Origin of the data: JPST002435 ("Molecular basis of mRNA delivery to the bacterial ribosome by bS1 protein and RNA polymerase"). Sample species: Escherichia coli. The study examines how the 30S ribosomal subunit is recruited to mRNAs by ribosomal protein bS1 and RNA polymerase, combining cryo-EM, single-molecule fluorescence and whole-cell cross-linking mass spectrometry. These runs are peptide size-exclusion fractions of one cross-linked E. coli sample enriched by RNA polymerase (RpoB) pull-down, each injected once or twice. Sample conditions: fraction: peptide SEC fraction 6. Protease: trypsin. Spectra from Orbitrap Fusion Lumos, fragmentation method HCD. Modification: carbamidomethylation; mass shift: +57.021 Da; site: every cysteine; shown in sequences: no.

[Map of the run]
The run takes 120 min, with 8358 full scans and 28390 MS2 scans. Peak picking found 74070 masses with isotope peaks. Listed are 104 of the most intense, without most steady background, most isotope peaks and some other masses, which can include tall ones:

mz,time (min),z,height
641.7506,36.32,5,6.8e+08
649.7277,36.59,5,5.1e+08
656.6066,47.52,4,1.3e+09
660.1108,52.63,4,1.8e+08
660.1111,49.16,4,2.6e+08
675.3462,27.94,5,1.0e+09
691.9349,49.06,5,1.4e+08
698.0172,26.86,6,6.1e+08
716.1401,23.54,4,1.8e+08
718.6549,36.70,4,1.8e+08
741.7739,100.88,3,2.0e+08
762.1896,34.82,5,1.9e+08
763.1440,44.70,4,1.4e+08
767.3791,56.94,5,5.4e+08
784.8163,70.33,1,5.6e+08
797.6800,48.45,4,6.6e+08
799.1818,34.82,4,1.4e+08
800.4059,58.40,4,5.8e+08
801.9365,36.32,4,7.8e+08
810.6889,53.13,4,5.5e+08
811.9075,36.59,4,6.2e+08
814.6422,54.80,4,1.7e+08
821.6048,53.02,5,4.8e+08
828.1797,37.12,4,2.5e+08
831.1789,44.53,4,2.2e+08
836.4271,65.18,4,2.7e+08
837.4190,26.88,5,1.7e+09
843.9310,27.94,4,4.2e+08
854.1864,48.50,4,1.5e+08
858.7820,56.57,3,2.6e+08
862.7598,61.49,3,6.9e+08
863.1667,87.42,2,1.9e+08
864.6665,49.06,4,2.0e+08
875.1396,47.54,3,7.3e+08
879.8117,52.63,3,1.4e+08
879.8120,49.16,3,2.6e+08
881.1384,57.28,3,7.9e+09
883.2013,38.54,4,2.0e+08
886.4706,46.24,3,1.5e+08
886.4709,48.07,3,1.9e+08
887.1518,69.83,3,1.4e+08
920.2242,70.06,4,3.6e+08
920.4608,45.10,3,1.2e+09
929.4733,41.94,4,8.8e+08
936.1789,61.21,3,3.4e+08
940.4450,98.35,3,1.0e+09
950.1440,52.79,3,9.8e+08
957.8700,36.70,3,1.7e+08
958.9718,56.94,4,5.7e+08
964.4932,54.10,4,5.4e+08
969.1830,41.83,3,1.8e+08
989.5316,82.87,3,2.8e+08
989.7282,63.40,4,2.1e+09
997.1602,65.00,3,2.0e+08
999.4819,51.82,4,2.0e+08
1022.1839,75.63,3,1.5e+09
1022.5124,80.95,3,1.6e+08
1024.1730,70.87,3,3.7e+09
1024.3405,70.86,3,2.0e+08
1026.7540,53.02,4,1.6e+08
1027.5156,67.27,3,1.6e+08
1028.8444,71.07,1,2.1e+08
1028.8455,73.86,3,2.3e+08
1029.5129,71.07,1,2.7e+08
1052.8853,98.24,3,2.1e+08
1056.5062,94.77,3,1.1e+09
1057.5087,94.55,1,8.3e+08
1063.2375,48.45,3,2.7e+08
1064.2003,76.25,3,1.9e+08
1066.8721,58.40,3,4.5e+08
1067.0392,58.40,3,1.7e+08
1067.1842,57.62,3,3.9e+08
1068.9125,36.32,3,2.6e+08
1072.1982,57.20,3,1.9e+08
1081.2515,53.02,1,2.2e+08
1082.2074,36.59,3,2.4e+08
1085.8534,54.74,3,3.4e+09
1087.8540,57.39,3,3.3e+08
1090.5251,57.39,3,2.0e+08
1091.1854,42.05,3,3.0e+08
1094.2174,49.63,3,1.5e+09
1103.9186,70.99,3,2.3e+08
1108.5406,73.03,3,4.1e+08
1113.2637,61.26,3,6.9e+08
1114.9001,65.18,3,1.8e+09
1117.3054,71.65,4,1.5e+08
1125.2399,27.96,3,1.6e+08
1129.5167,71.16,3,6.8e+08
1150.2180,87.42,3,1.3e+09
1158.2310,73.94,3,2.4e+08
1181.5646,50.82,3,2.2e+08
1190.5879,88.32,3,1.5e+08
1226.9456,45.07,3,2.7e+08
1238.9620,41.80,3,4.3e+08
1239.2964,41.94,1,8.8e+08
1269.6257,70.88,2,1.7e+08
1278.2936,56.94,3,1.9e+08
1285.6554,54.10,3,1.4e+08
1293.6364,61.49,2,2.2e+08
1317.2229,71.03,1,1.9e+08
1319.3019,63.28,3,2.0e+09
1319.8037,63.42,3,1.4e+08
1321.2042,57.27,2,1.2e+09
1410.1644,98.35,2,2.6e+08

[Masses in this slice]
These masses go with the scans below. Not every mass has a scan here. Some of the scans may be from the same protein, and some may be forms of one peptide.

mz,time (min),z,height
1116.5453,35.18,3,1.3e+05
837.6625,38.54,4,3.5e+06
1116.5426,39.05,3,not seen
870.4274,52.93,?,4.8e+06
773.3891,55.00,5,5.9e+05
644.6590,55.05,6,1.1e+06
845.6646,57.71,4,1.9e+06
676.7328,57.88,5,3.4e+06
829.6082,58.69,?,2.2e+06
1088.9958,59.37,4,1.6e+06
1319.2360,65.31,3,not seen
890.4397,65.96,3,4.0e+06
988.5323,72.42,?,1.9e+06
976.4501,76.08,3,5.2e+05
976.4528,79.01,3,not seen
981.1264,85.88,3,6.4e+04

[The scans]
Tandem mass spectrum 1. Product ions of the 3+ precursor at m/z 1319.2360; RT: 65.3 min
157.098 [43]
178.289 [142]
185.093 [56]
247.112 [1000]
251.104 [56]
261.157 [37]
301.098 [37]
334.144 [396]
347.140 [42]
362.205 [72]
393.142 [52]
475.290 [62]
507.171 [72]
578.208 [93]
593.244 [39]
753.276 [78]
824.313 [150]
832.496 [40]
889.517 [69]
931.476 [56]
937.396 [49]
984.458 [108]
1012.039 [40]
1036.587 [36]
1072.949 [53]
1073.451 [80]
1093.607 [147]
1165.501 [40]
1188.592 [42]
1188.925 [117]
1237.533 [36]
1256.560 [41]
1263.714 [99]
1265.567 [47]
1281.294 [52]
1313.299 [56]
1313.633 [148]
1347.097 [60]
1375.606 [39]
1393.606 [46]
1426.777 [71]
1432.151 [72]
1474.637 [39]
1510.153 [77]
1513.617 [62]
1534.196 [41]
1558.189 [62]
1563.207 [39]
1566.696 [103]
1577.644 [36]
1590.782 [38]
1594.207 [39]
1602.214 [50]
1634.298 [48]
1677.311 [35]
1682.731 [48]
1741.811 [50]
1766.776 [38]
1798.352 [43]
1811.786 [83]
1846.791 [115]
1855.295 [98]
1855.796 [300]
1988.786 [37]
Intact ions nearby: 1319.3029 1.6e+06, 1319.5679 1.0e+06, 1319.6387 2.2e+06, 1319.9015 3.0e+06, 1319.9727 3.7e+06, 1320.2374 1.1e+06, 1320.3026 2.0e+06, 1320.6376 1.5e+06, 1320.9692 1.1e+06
Annotation:
mz,ion
157.098,int(SP-CO)
185.093,int(SP)
247.112,y2
334.144,y3
347.140,int(CVS)
507.171,int(CCVS)
593.244,y5
753.276,y6
824.313,y7
931.476,b9
937.396,y8
984.458,b17++
1072.949,y18++
1073.451,y18++ isotope
1474.637,b25++
1510.153,b26++
1558.189,b27-NH3++
1566.696,b27++
1602.214,b28++
1846.791,b32-NH3++
1855.295,b32++
1855.796,b32++ isotope
1988.786,y17
Best candidate: VSIDTSSLQYENDDLMRPDFNNDDYAIACCVSPM, probability 90%

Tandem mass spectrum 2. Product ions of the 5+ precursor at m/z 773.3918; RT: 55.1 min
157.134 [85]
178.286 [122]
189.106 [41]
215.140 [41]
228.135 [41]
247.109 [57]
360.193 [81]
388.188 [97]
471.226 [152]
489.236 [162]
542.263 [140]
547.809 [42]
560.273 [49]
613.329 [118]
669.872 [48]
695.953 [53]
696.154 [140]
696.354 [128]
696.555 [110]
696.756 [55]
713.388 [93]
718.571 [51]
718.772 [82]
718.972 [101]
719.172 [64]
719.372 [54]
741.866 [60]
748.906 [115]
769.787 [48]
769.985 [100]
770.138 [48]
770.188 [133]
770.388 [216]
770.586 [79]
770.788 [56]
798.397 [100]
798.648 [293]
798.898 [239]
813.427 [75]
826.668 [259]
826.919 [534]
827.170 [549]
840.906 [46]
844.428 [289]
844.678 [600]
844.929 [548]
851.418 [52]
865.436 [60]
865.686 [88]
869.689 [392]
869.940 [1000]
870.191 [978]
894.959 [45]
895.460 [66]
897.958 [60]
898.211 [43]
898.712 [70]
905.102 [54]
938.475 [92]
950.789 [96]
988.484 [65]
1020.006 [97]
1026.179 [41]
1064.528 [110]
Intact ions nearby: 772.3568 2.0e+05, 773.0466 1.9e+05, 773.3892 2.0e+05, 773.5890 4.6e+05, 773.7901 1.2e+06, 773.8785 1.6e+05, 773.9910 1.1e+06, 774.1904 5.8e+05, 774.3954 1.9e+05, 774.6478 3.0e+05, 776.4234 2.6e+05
Annotation:
mz,ion
247.109,a2
360.193,a3
388.188,b3
471.226,b4-H2O
489.236,b4
542.263,b5-H2O
547.809,y9++
560.273,b5
613.329,y10++
669.872,y11++
695.953,y29^5
696.154,y29^5 isotope
696.354,y29^5 2nd isotope
696.555,y29^5 3rd isotope
713.388,y12++
718.571,y30^5
718.772,y30^5 isotope
718.972,y30^5 2nd isotope
719.172,y30^5 3rd isotope
748.906,y13++
769.787,parent-H2O^5
769.985,parent-NH3^5
770.188,parent-NH3^5 isotope
770.388,parent-NH3^5 2nd isotope
770.586,parent-NH3^5 3rd isotope
813.427,y14++
894.959,y15++
895.460,y15++ isotope
905.102,y22+++
938.475,y16++
950.789,y23+++
988.484,y24+++
1020.006,y17++
1026.179,y25+++
Best candidate: (pyro)-QYITALNIIHYMHDKYSYEASLMALHDRDVIR, probability 99%

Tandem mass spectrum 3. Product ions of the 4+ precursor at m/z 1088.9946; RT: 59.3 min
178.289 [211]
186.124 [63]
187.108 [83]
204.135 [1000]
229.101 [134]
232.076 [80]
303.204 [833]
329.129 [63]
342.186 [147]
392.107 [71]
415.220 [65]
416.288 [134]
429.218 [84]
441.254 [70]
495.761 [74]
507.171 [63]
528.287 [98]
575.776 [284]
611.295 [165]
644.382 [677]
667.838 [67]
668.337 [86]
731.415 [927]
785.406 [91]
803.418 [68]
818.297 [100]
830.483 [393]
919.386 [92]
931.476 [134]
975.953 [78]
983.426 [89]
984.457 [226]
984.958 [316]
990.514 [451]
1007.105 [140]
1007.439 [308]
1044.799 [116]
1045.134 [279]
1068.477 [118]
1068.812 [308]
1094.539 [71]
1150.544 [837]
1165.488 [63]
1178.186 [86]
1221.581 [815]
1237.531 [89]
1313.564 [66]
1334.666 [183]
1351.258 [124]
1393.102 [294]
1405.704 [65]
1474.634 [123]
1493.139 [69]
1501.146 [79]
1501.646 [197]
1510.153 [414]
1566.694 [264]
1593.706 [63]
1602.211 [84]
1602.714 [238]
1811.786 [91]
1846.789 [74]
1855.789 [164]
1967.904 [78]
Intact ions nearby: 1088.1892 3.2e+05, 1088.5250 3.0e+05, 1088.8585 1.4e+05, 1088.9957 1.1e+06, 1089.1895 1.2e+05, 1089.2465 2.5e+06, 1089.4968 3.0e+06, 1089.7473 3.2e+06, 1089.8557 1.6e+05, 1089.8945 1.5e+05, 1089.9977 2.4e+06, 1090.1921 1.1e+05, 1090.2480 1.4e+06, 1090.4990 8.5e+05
Relative to scan 1, this peptide measures about 397.26 Da heavier. The peaks in common include that scan's b9, b17++, b25++, b26++, b27++ and b28++. Moved by the same mass: scan 1's y2 to 644.382 (y6 here), y3 to 731.415 (y7 here), y5 to 990.514 (y9 here), y6 to 1150.544 (y10 here), y7 to 1221.581 (y11 here).
Annotation:
mz,ion
186.124,y2-H2O
187.108,b2
204.135,y2
229.101,int(PM)
232.076,int(AC)
303.204,y3
342.186,int(PMI)
392.107,int(ACC)
415.220,b4
416.288,y4
429.218,int(SPMI)
441.254,int(PMIV)
495.761,y9++
507.171,int(CCVS)
575.776,y10++
611.295,y11++
644.382,y6
667.838,y12++
668.337,y12++ isotope
731.415,y7
785.406,b8-H2O
803.418,b8
830.483,y8
931.476,b9
975.953,b17-NH3++
984.457,b17++
984.958,b17++ isotope
990.514,y9
1094.539,b10
1150.544,y10
1221.581,y11
1334.666,y12
1393.102,b24++
1405.704,y13
1474.634,b25++
1501.146,b26-H2O++
1501.646,b26-NH3++
1510.153,b26++
1566.694,b27++
1593.706,b28-NH3++
1602.211,b28++
1602.714,b28++ isotope
1846.789,b32-NH3++
1967.904,b17
Best candidate: VSIDTSSLQYENDDLMRPDFNNDDYAIACCVSPMIVGK, probability 99%

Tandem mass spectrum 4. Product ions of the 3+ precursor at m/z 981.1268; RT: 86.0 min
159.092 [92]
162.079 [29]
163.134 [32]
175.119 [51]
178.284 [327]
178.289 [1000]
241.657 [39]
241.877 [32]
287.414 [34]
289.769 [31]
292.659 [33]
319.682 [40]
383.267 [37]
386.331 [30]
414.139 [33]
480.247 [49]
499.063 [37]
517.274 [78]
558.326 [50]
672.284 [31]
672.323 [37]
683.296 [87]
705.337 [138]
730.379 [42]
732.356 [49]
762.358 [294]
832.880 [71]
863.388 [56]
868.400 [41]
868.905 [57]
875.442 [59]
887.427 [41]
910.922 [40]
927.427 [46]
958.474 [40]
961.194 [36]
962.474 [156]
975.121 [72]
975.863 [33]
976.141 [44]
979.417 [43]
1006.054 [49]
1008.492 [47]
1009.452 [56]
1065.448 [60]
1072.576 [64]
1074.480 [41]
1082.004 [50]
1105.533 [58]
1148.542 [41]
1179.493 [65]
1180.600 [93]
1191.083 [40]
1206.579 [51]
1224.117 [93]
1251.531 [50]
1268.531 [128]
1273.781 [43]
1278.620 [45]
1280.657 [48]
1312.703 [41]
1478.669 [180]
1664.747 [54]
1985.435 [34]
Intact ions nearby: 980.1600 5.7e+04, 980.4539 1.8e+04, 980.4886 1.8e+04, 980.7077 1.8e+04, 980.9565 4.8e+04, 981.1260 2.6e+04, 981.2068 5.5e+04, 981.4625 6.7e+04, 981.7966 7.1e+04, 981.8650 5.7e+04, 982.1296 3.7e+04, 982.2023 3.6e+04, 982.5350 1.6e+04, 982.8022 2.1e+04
Annotation:
mz,ion
159.092,imm. W
175.119,y1
517.274,y5
705.337,y7
732.356,y14++
762.358,y8
875.442,y9
962.474,y10
975.121,parent-H2O+++
1009.452,b8
1105.533,y11
1206.579,y12
1268.531,b11
1478.669,b13
1664.747,b14
Best candidate: TPE(me)YDELFSGDPIWATE(me)SIGGMGLDGR, probability 15%; else TPEYDE(me)LFSGDPIWATE(me)SIGGMGLDGR, probability 15%; else TPEYD(me)ELFSGDPIWATE(me)SIGGMGLDGR, probability 5%

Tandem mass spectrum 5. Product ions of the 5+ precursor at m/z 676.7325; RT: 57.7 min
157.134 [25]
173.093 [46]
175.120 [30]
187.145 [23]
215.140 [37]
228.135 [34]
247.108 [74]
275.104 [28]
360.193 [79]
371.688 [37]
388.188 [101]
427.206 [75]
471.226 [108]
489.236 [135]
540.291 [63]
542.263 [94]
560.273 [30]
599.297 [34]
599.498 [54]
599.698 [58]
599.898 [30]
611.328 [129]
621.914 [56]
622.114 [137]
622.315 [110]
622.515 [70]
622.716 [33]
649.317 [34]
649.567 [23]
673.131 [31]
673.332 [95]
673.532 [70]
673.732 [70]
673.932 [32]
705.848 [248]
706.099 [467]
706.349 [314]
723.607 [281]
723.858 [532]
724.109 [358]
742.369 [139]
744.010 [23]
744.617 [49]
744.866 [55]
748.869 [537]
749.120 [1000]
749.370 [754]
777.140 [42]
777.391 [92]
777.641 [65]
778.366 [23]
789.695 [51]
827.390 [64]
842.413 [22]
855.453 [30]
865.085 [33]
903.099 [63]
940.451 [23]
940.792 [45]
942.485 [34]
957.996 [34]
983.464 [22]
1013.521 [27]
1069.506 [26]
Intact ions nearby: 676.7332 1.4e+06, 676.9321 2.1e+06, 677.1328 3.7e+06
Relative to scan 2, the neutral mass is about 483.30 Da lighter. The peaks in common include scan 2's b3, b4 and b5. Moved by the same mass, divided by the ion's charge: scan 2's y10++ to 371.688 (y6++ here), y17++ to 778.366 (y13++ here), y22+++ to 744.010 (y18+++ here), y24+++ to 827.390 (y20+++ here), y25+++ to 865.085 (y21+++ here).
Annotation:
mz,ion
175.120,y1
247.108,a2
275.104,b2
360.193,a3
371.688,y6++
388.188,b3
427.206,y3
471.226,b4-H2O
489.236,b4
540.291,y4
542.263,b5-H2O
560.273,b5
599.297,y25^5
599.498,y25^5 isotope
599.698,y25^5 2nd isotope
599.898,y25^5 3rd isotope
611.328,y5
621.914,y26^5
622.114,y26^5 isotope
622.315,y26^5 2nd isotope
622.515,y26^5 3rd isotope
673.131,parent-H2O^5
673.332,parent-NH3^5
673.532,parent-NH3^5 isotope
673.732,parent-NH3^5 2nd isotope
673.932,parent-NH3^5 3rd isotope
742.369,y6
744.010,y18+++
778.366,y13++
827.390,y20+++
842.413,y14++
855.453,y7
865.085,y21+++
903.099,y22+++
940.792,y23+++
942.485,y8
1013.521,y9
Best candidate: (pyro)-QYITALNIIHYMHDKYSYEASLMALHDR, probability 99%

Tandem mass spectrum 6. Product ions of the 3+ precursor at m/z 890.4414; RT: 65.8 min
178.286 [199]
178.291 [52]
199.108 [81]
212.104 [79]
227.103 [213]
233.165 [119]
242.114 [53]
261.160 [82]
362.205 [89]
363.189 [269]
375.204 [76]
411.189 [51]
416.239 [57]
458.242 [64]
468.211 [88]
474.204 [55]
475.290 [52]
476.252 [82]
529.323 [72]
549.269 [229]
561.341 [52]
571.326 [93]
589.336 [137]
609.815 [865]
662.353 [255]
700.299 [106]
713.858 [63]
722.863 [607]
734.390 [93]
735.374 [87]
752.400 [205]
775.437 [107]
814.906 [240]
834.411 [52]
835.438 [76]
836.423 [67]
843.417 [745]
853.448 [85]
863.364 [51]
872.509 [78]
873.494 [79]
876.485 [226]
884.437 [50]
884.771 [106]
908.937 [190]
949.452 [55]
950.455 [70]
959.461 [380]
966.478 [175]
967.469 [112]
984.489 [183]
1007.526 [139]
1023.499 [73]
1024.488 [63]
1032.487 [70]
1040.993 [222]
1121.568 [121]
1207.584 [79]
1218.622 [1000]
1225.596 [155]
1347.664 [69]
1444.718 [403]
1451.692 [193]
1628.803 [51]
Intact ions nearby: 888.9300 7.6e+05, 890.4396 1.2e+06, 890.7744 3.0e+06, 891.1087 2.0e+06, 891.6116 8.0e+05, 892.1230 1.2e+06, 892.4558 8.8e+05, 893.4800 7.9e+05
Annotation:
mz,ion
199.108,int(PE-CO)
212.104,int(PN)
227.103,int(PE)
233.165,a2
242.114,int(GPS)
261.160,b2
363.189,y3
375.204,b3
411.189,int(PSPE)
458.242,b4-H2O
476.252,b4
549.269,y4
561.341,a5
571.326,b5-H2O
589.336,b5
609.815,y10++
662.353,y5
713.858,y12-H2O++
722.863,y12++
734.390,b6-H2O
735.374,b6-NH3
752.400,b6
775.437,y6
814.906,y14++
834.411,y15-H2O++
835.438,b7-H2O
836.423,b7-NH3
843.417,y15++
853.448,b7
876.485,y7
884.437,parent-H2O+++
884.771,parent-NH3+++
908.937,y16++
950.455,y17-H2O++
959.461,y17++
966.478,b8-H2O
967.469,b8-NH3
984.489,b8
1007.526,y8
1023.499,b9-H2O
1024.488,b9-NH3
1032.487,y18-NH3++
1040.993,y18++
1121.568,y9
1207.584,b11-H2O
1218.622,y10
1225.596,b11
1347.664,y11
1444.718,y12
1451.692,b13
1628.803,y14
Best candidate: FLNTLYTMGPSPEPNMTILWSEK, probability 99%

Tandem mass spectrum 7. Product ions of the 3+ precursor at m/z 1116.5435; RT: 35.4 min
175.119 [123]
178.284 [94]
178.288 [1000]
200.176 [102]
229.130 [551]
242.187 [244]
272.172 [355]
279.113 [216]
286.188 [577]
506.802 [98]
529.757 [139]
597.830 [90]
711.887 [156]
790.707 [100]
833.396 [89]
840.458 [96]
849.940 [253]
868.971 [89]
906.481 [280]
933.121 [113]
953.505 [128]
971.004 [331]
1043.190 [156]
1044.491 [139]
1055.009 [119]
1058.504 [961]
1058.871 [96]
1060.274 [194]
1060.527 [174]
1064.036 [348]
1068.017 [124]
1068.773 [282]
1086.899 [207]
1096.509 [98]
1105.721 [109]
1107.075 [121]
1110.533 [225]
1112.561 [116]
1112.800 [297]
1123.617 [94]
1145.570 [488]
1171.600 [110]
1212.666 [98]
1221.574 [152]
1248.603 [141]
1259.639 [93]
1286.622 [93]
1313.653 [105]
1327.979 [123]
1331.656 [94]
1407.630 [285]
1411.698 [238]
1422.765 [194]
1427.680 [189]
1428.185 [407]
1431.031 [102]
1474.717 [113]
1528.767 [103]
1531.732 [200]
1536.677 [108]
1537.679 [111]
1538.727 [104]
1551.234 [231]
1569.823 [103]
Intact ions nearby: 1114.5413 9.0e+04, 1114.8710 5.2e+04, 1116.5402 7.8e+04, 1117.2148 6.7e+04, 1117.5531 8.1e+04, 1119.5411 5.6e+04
Annotation: none made
Best candidate: unidentified

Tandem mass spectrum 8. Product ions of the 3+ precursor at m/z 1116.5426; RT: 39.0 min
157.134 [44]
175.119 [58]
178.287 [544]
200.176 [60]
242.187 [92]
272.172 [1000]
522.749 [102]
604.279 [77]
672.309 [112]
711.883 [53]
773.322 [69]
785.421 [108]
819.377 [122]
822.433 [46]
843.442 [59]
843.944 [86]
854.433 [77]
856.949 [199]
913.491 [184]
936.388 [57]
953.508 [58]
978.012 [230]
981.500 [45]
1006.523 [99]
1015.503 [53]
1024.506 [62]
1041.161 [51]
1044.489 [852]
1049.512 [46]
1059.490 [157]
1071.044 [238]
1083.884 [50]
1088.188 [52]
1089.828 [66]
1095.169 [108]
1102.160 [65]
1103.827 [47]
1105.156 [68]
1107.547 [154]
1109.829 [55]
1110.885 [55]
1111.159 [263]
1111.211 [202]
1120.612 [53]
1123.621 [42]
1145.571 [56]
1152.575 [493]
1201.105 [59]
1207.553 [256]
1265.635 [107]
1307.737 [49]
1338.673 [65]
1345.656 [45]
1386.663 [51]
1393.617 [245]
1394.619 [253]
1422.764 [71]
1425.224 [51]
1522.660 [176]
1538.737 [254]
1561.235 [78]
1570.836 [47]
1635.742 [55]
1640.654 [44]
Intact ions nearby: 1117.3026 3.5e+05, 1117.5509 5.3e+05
Annotation:
mz,ion
175.119,y1
200.176,a2
272.172,y2
522.749,y9++
604.279,y10++
672.309,y6
711.883,b13++
785.421,b14++
819.377,y7
856.949,b15++
913.491,b16++
953.508,b8
978.012,b17++
1006.523,b18++
1044.489,y9
1071.044,b19++
1123.621,b10
1152.575,b20++
1201.105,b21++
1207.553,y10
1307.737,b12
1338.673,b23++
1393.617,y12
1394.619,y12 isotope
1422.764,b13
1522.660,y13
1538.737,b27++
1635.742,y14
Best candidate: VKPIRDEDGLAIDFE(me)IEGEYPQFGNNDPR, probability 90%

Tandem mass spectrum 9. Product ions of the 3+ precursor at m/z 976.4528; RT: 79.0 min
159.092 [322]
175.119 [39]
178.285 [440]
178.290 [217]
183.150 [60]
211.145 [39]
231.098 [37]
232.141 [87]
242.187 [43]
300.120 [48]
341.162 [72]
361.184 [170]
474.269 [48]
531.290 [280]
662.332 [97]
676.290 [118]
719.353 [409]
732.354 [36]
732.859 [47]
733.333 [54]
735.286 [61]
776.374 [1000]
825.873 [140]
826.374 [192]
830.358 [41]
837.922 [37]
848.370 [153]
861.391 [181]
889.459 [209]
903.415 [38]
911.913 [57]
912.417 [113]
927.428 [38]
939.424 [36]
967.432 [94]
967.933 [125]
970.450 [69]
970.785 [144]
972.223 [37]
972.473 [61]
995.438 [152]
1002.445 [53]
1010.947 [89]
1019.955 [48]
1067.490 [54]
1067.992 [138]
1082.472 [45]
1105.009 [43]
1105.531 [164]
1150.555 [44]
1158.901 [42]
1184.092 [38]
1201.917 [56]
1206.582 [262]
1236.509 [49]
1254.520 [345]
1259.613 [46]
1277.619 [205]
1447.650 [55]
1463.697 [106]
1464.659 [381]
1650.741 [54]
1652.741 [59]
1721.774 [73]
Annotation: none made
Best candidate: no peptide assigned

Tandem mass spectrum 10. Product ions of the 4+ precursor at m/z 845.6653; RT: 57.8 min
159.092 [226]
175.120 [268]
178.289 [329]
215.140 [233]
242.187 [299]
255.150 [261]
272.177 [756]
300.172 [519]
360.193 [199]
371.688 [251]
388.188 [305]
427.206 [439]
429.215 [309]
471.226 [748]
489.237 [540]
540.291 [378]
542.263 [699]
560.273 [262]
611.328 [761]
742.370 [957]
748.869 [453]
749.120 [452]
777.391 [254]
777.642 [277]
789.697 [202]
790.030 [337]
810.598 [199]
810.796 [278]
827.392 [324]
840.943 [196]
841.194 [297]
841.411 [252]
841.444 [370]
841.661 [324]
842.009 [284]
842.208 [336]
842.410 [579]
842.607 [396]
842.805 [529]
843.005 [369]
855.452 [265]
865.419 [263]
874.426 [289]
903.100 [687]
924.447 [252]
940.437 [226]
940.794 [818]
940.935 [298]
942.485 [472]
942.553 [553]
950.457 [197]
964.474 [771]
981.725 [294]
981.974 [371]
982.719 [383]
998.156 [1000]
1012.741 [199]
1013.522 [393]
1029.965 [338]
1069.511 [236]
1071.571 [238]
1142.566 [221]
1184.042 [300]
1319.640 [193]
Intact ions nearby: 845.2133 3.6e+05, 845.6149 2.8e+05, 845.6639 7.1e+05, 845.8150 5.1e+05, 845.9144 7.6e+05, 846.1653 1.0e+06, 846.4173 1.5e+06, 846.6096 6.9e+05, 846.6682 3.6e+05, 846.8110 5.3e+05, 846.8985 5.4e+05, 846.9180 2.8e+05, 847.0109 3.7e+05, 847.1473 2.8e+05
Same neutral mass as scan 5, in a different charge state and at about the same time. The peaks in common include scan 5's y6++, y7, y8, y9, y14++, y20+++, y22+++ and y23+++.
Annotation:
mz,ion
175.120,y1
215.140,int(IT)
360.193,a3
371.688,y6++
388.188,b3
427.206,y3
471.226,b4-H2O
489.237,b4
540.291,y4
542.263,b5-H2O
560.273,b5
611.328,y5
742.370,y6
748.869,y25++++
749.120,y25++++ isotope
827.392,y20+++
841.411,parent-NH3++++
841.661,parent-NH3++++ isotope
842.410,y14++
855.452,y7
903.100,y22+++
940.794,y23+++
942.485,y8
964.474,y24+++
998.156,y25+++
1013.522,y9
1142.566,y10
1319.640,b22++
Best candidate: (pyro)-QYITALNIIHYMHDKYSYEASLMALHDR, probability 99%

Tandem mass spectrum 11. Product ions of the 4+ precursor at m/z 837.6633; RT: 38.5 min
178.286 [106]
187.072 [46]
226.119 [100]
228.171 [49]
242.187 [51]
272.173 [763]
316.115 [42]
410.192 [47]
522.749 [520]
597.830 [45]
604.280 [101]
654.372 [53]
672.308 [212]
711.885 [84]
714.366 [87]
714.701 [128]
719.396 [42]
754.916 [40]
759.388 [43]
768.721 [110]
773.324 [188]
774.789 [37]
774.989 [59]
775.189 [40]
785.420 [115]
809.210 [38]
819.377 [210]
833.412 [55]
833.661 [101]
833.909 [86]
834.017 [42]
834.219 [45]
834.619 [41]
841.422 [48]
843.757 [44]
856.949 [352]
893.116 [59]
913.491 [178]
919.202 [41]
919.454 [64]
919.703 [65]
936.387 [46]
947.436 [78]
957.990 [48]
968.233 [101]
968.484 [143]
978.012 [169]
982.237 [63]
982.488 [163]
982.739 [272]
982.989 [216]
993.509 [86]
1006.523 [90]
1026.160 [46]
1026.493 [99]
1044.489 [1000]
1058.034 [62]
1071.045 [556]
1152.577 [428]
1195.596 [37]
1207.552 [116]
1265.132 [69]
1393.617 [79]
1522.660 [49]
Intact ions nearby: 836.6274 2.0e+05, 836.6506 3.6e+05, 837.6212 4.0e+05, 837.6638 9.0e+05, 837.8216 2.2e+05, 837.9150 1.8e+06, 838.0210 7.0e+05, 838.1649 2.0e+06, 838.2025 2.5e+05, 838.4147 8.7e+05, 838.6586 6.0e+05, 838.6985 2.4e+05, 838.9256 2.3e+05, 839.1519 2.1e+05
The same neutral mass as scan 8, in a different charge state. Shared peaks include that scan's y6, y7, y9, y9++, y10, y10++, y12 and y13.
Annotation:
mz,ion
187.072,int(EG)
226.119,int(PQ)
228.171,b2
272.173,y2
316.115,int(EGE)
410.192,y7++
522.749,y9++
597.830,b11++
604.280,y10++
654.372,b12++
672.308,y6
711.885,b13++
714.366,b19+++
714.701,b19+++ isotope
768.721,b20+++
785.420,b14++
819.377,y7
833.412,parent-NH3++++
833.661,parent-NH3++++ isotope
833.909,parent-NH3++++ 2nd isotope
843.757,b22+++
856.949,b15++
913.491,b16++
947.436,y8
978.012,b17++
993.509,b9-NH3
1006.523,b18++
1026.160,b27+++
1026.493,b27+++ isotope
1044.489,y9
1071.045,b19++
1152.577,b20++
1207.552,y10
1265.132,b22++
1393.617,y12
1522.660,y13
Best candidate: VKPIRDEDGLAIDFE(me)IEGEYPQFGNNDPR, probability 90%

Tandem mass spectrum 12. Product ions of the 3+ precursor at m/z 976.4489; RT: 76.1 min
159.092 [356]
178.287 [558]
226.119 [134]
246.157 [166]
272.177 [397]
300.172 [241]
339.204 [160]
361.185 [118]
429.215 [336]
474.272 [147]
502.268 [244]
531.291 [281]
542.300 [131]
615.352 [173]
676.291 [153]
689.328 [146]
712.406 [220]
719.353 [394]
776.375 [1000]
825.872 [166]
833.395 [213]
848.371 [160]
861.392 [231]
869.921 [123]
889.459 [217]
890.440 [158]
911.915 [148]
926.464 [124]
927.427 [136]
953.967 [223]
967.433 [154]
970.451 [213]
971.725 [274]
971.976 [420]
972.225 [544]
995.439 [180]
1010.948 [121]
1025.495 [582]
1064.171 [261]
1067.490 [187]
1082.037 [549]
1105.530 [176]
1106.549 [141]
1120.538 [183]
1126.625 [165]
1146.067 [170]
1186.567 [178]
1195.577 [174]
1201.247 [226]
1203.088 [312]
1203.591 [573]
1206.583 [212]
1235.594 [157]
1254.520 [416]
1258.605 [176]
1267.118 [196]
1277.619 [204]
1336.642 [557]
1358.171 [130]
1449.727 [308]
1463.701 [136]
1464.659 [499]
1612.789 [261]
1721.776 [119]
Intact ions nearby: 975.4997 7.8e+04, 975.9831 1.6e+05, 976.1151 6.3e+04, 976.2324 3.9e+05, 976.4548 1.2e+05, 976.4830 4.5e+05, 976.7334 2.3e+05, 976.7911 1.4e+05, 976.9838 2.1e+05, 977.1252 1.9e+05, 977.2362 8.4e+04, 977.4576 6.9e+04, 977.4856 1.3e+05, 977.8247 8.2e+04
Annotation:
mz,ion
159.092,imm. W
246.157,y2
361.185,y3
474.272,y4
531.291,y5
719.353,y7
776.375,y8
848.371,b7
889.459,y9
970.451,parent-H2O+++
995.439,b8
1105.530,y11
1206.583,y12
1254.520,b11
1277.619,y13
1463.701,y14
1464.659,b13
1721.776,b15
Best candidate: TPEYDELFSGDPIWATESIGGMGLDGR(me), probability 70%; else TPEYDELFSGDPIWATESIGGMGLD(me)GR, probability 20%

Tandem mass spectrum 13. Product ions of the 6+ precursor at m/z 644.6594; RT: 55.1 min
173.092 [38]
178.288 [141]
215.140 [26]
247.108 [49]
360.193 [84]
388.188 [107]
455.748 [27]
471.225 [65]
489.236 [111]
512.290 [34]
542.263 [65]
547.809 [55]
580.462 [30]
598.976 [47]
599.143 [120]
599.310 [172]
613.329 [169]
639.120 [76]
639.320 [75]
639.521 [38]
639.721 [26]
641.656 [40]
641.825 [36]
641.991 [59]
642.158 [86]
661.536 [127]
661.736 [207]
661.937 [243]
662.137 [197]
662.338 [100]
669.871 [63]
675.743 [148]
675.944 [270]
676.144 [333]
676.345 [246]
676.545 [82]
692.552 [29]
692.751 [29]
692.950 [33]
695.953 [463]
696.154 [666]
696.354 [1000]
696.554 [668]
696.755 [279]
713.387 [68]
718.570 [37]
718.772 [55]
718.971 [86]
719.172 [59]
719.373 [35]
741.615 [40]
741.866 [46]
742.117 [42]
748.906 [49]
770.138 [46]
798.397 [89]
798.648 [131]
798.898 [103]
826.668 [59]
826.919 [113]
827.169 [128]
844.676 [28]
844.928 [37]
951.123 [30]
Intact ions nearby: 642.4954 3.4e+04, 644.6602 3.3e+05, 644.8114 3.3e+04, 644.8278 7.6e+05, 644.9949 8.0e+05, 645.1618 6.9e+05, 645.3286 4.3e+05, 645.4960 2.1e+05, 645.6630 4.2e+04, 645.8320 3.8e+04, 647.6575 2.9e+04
The same neutral mass as scan 2, at another charge and at about the same time. Shared peaks include that scan's b3, b4, y9++, y10++, y11++, y12++ and y13++.
Annotation:
mz,ion
247.108,a2
360.193,a3
388.188,b3
455.748,y7++
471.225,b4-H2O
489.236,b4
512.290,y8++
542.263,b5-H2O
547.809,y9++
598.976,y30^6
599.143,y30^6 isotope
599.310,y30^6 2nd isotope
613.329,y10++
641.656,parent-H2O^6
641.825,parent-NH3^6
641.991,parent-NH3^6 isotope
642.158,parent-NH3^6 2nd isotope
669.871,y11++
713.387,y12++
748.906,y13++
Best candidate: (pyro)-QYITALNIIHYMHDKYSYEASLMALHDRDVIR, probability 90%

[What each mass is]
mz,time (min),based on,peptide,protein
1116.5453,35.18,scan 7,unlabelled,-
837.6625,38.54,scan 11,VKPIRDEDGLAIDFE(me)IEGEYPQFGNNDPR,pflB
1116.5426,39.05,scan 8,VKPIRDEDGLAIDFE(me)IEGEYPQFGNNDPR,pflB
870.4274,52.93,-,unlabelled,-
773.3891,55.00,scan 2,(pyro)-QYITALNIIHYMHDKYSYEASLMALHDRDVIR,pflB
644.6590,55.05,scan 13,(pyro)-QYITALNIIHYMHDKYSYEASLMALHDRDVIR,pflB
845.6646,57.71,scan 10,(pyro)-QYITALNIIHYMHDKYSYEASLMALHDR,pflB
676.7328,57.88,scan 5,(pyro)-QYITALNIIHYMHDKYSYEASLMALHDR,pflB
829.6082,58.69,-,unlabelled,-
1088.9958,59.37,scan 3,VSIDTSSLQYENDDLMRPDFNNDDYAIACCVSPMIVGK,pflB
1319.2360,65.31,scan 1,VSIDTSSLQYENDDLMRPDFNNDDYAIACCVSPM,pflB
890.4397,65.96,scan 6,FLNTLYTMGPSPEPNMTILWSEK,pflB
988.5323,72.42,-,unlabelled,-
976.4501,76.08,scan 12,TPEYDELFSGDPIWATESIGGMGLDGR(me) (site uncertain),pflB
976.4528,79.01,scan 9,unlabelled,-
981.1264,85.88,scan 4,TPE(me)YDELFSGDPIWATE(me)SIGGMGLDGR (only a guess),"pflB, if the peptide is right"

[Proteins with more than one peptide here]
- Scans 1, 2, 3, 5, 6, 8, 10, 11, 12 and 13: 7 peptides of Formate acetyltransferase 1 (pflB, P09373). These scans cover residues 321-347, 357-379, 391-428, 490-521 and 545-573 of its 760 residues. Scan 4 may belong here too.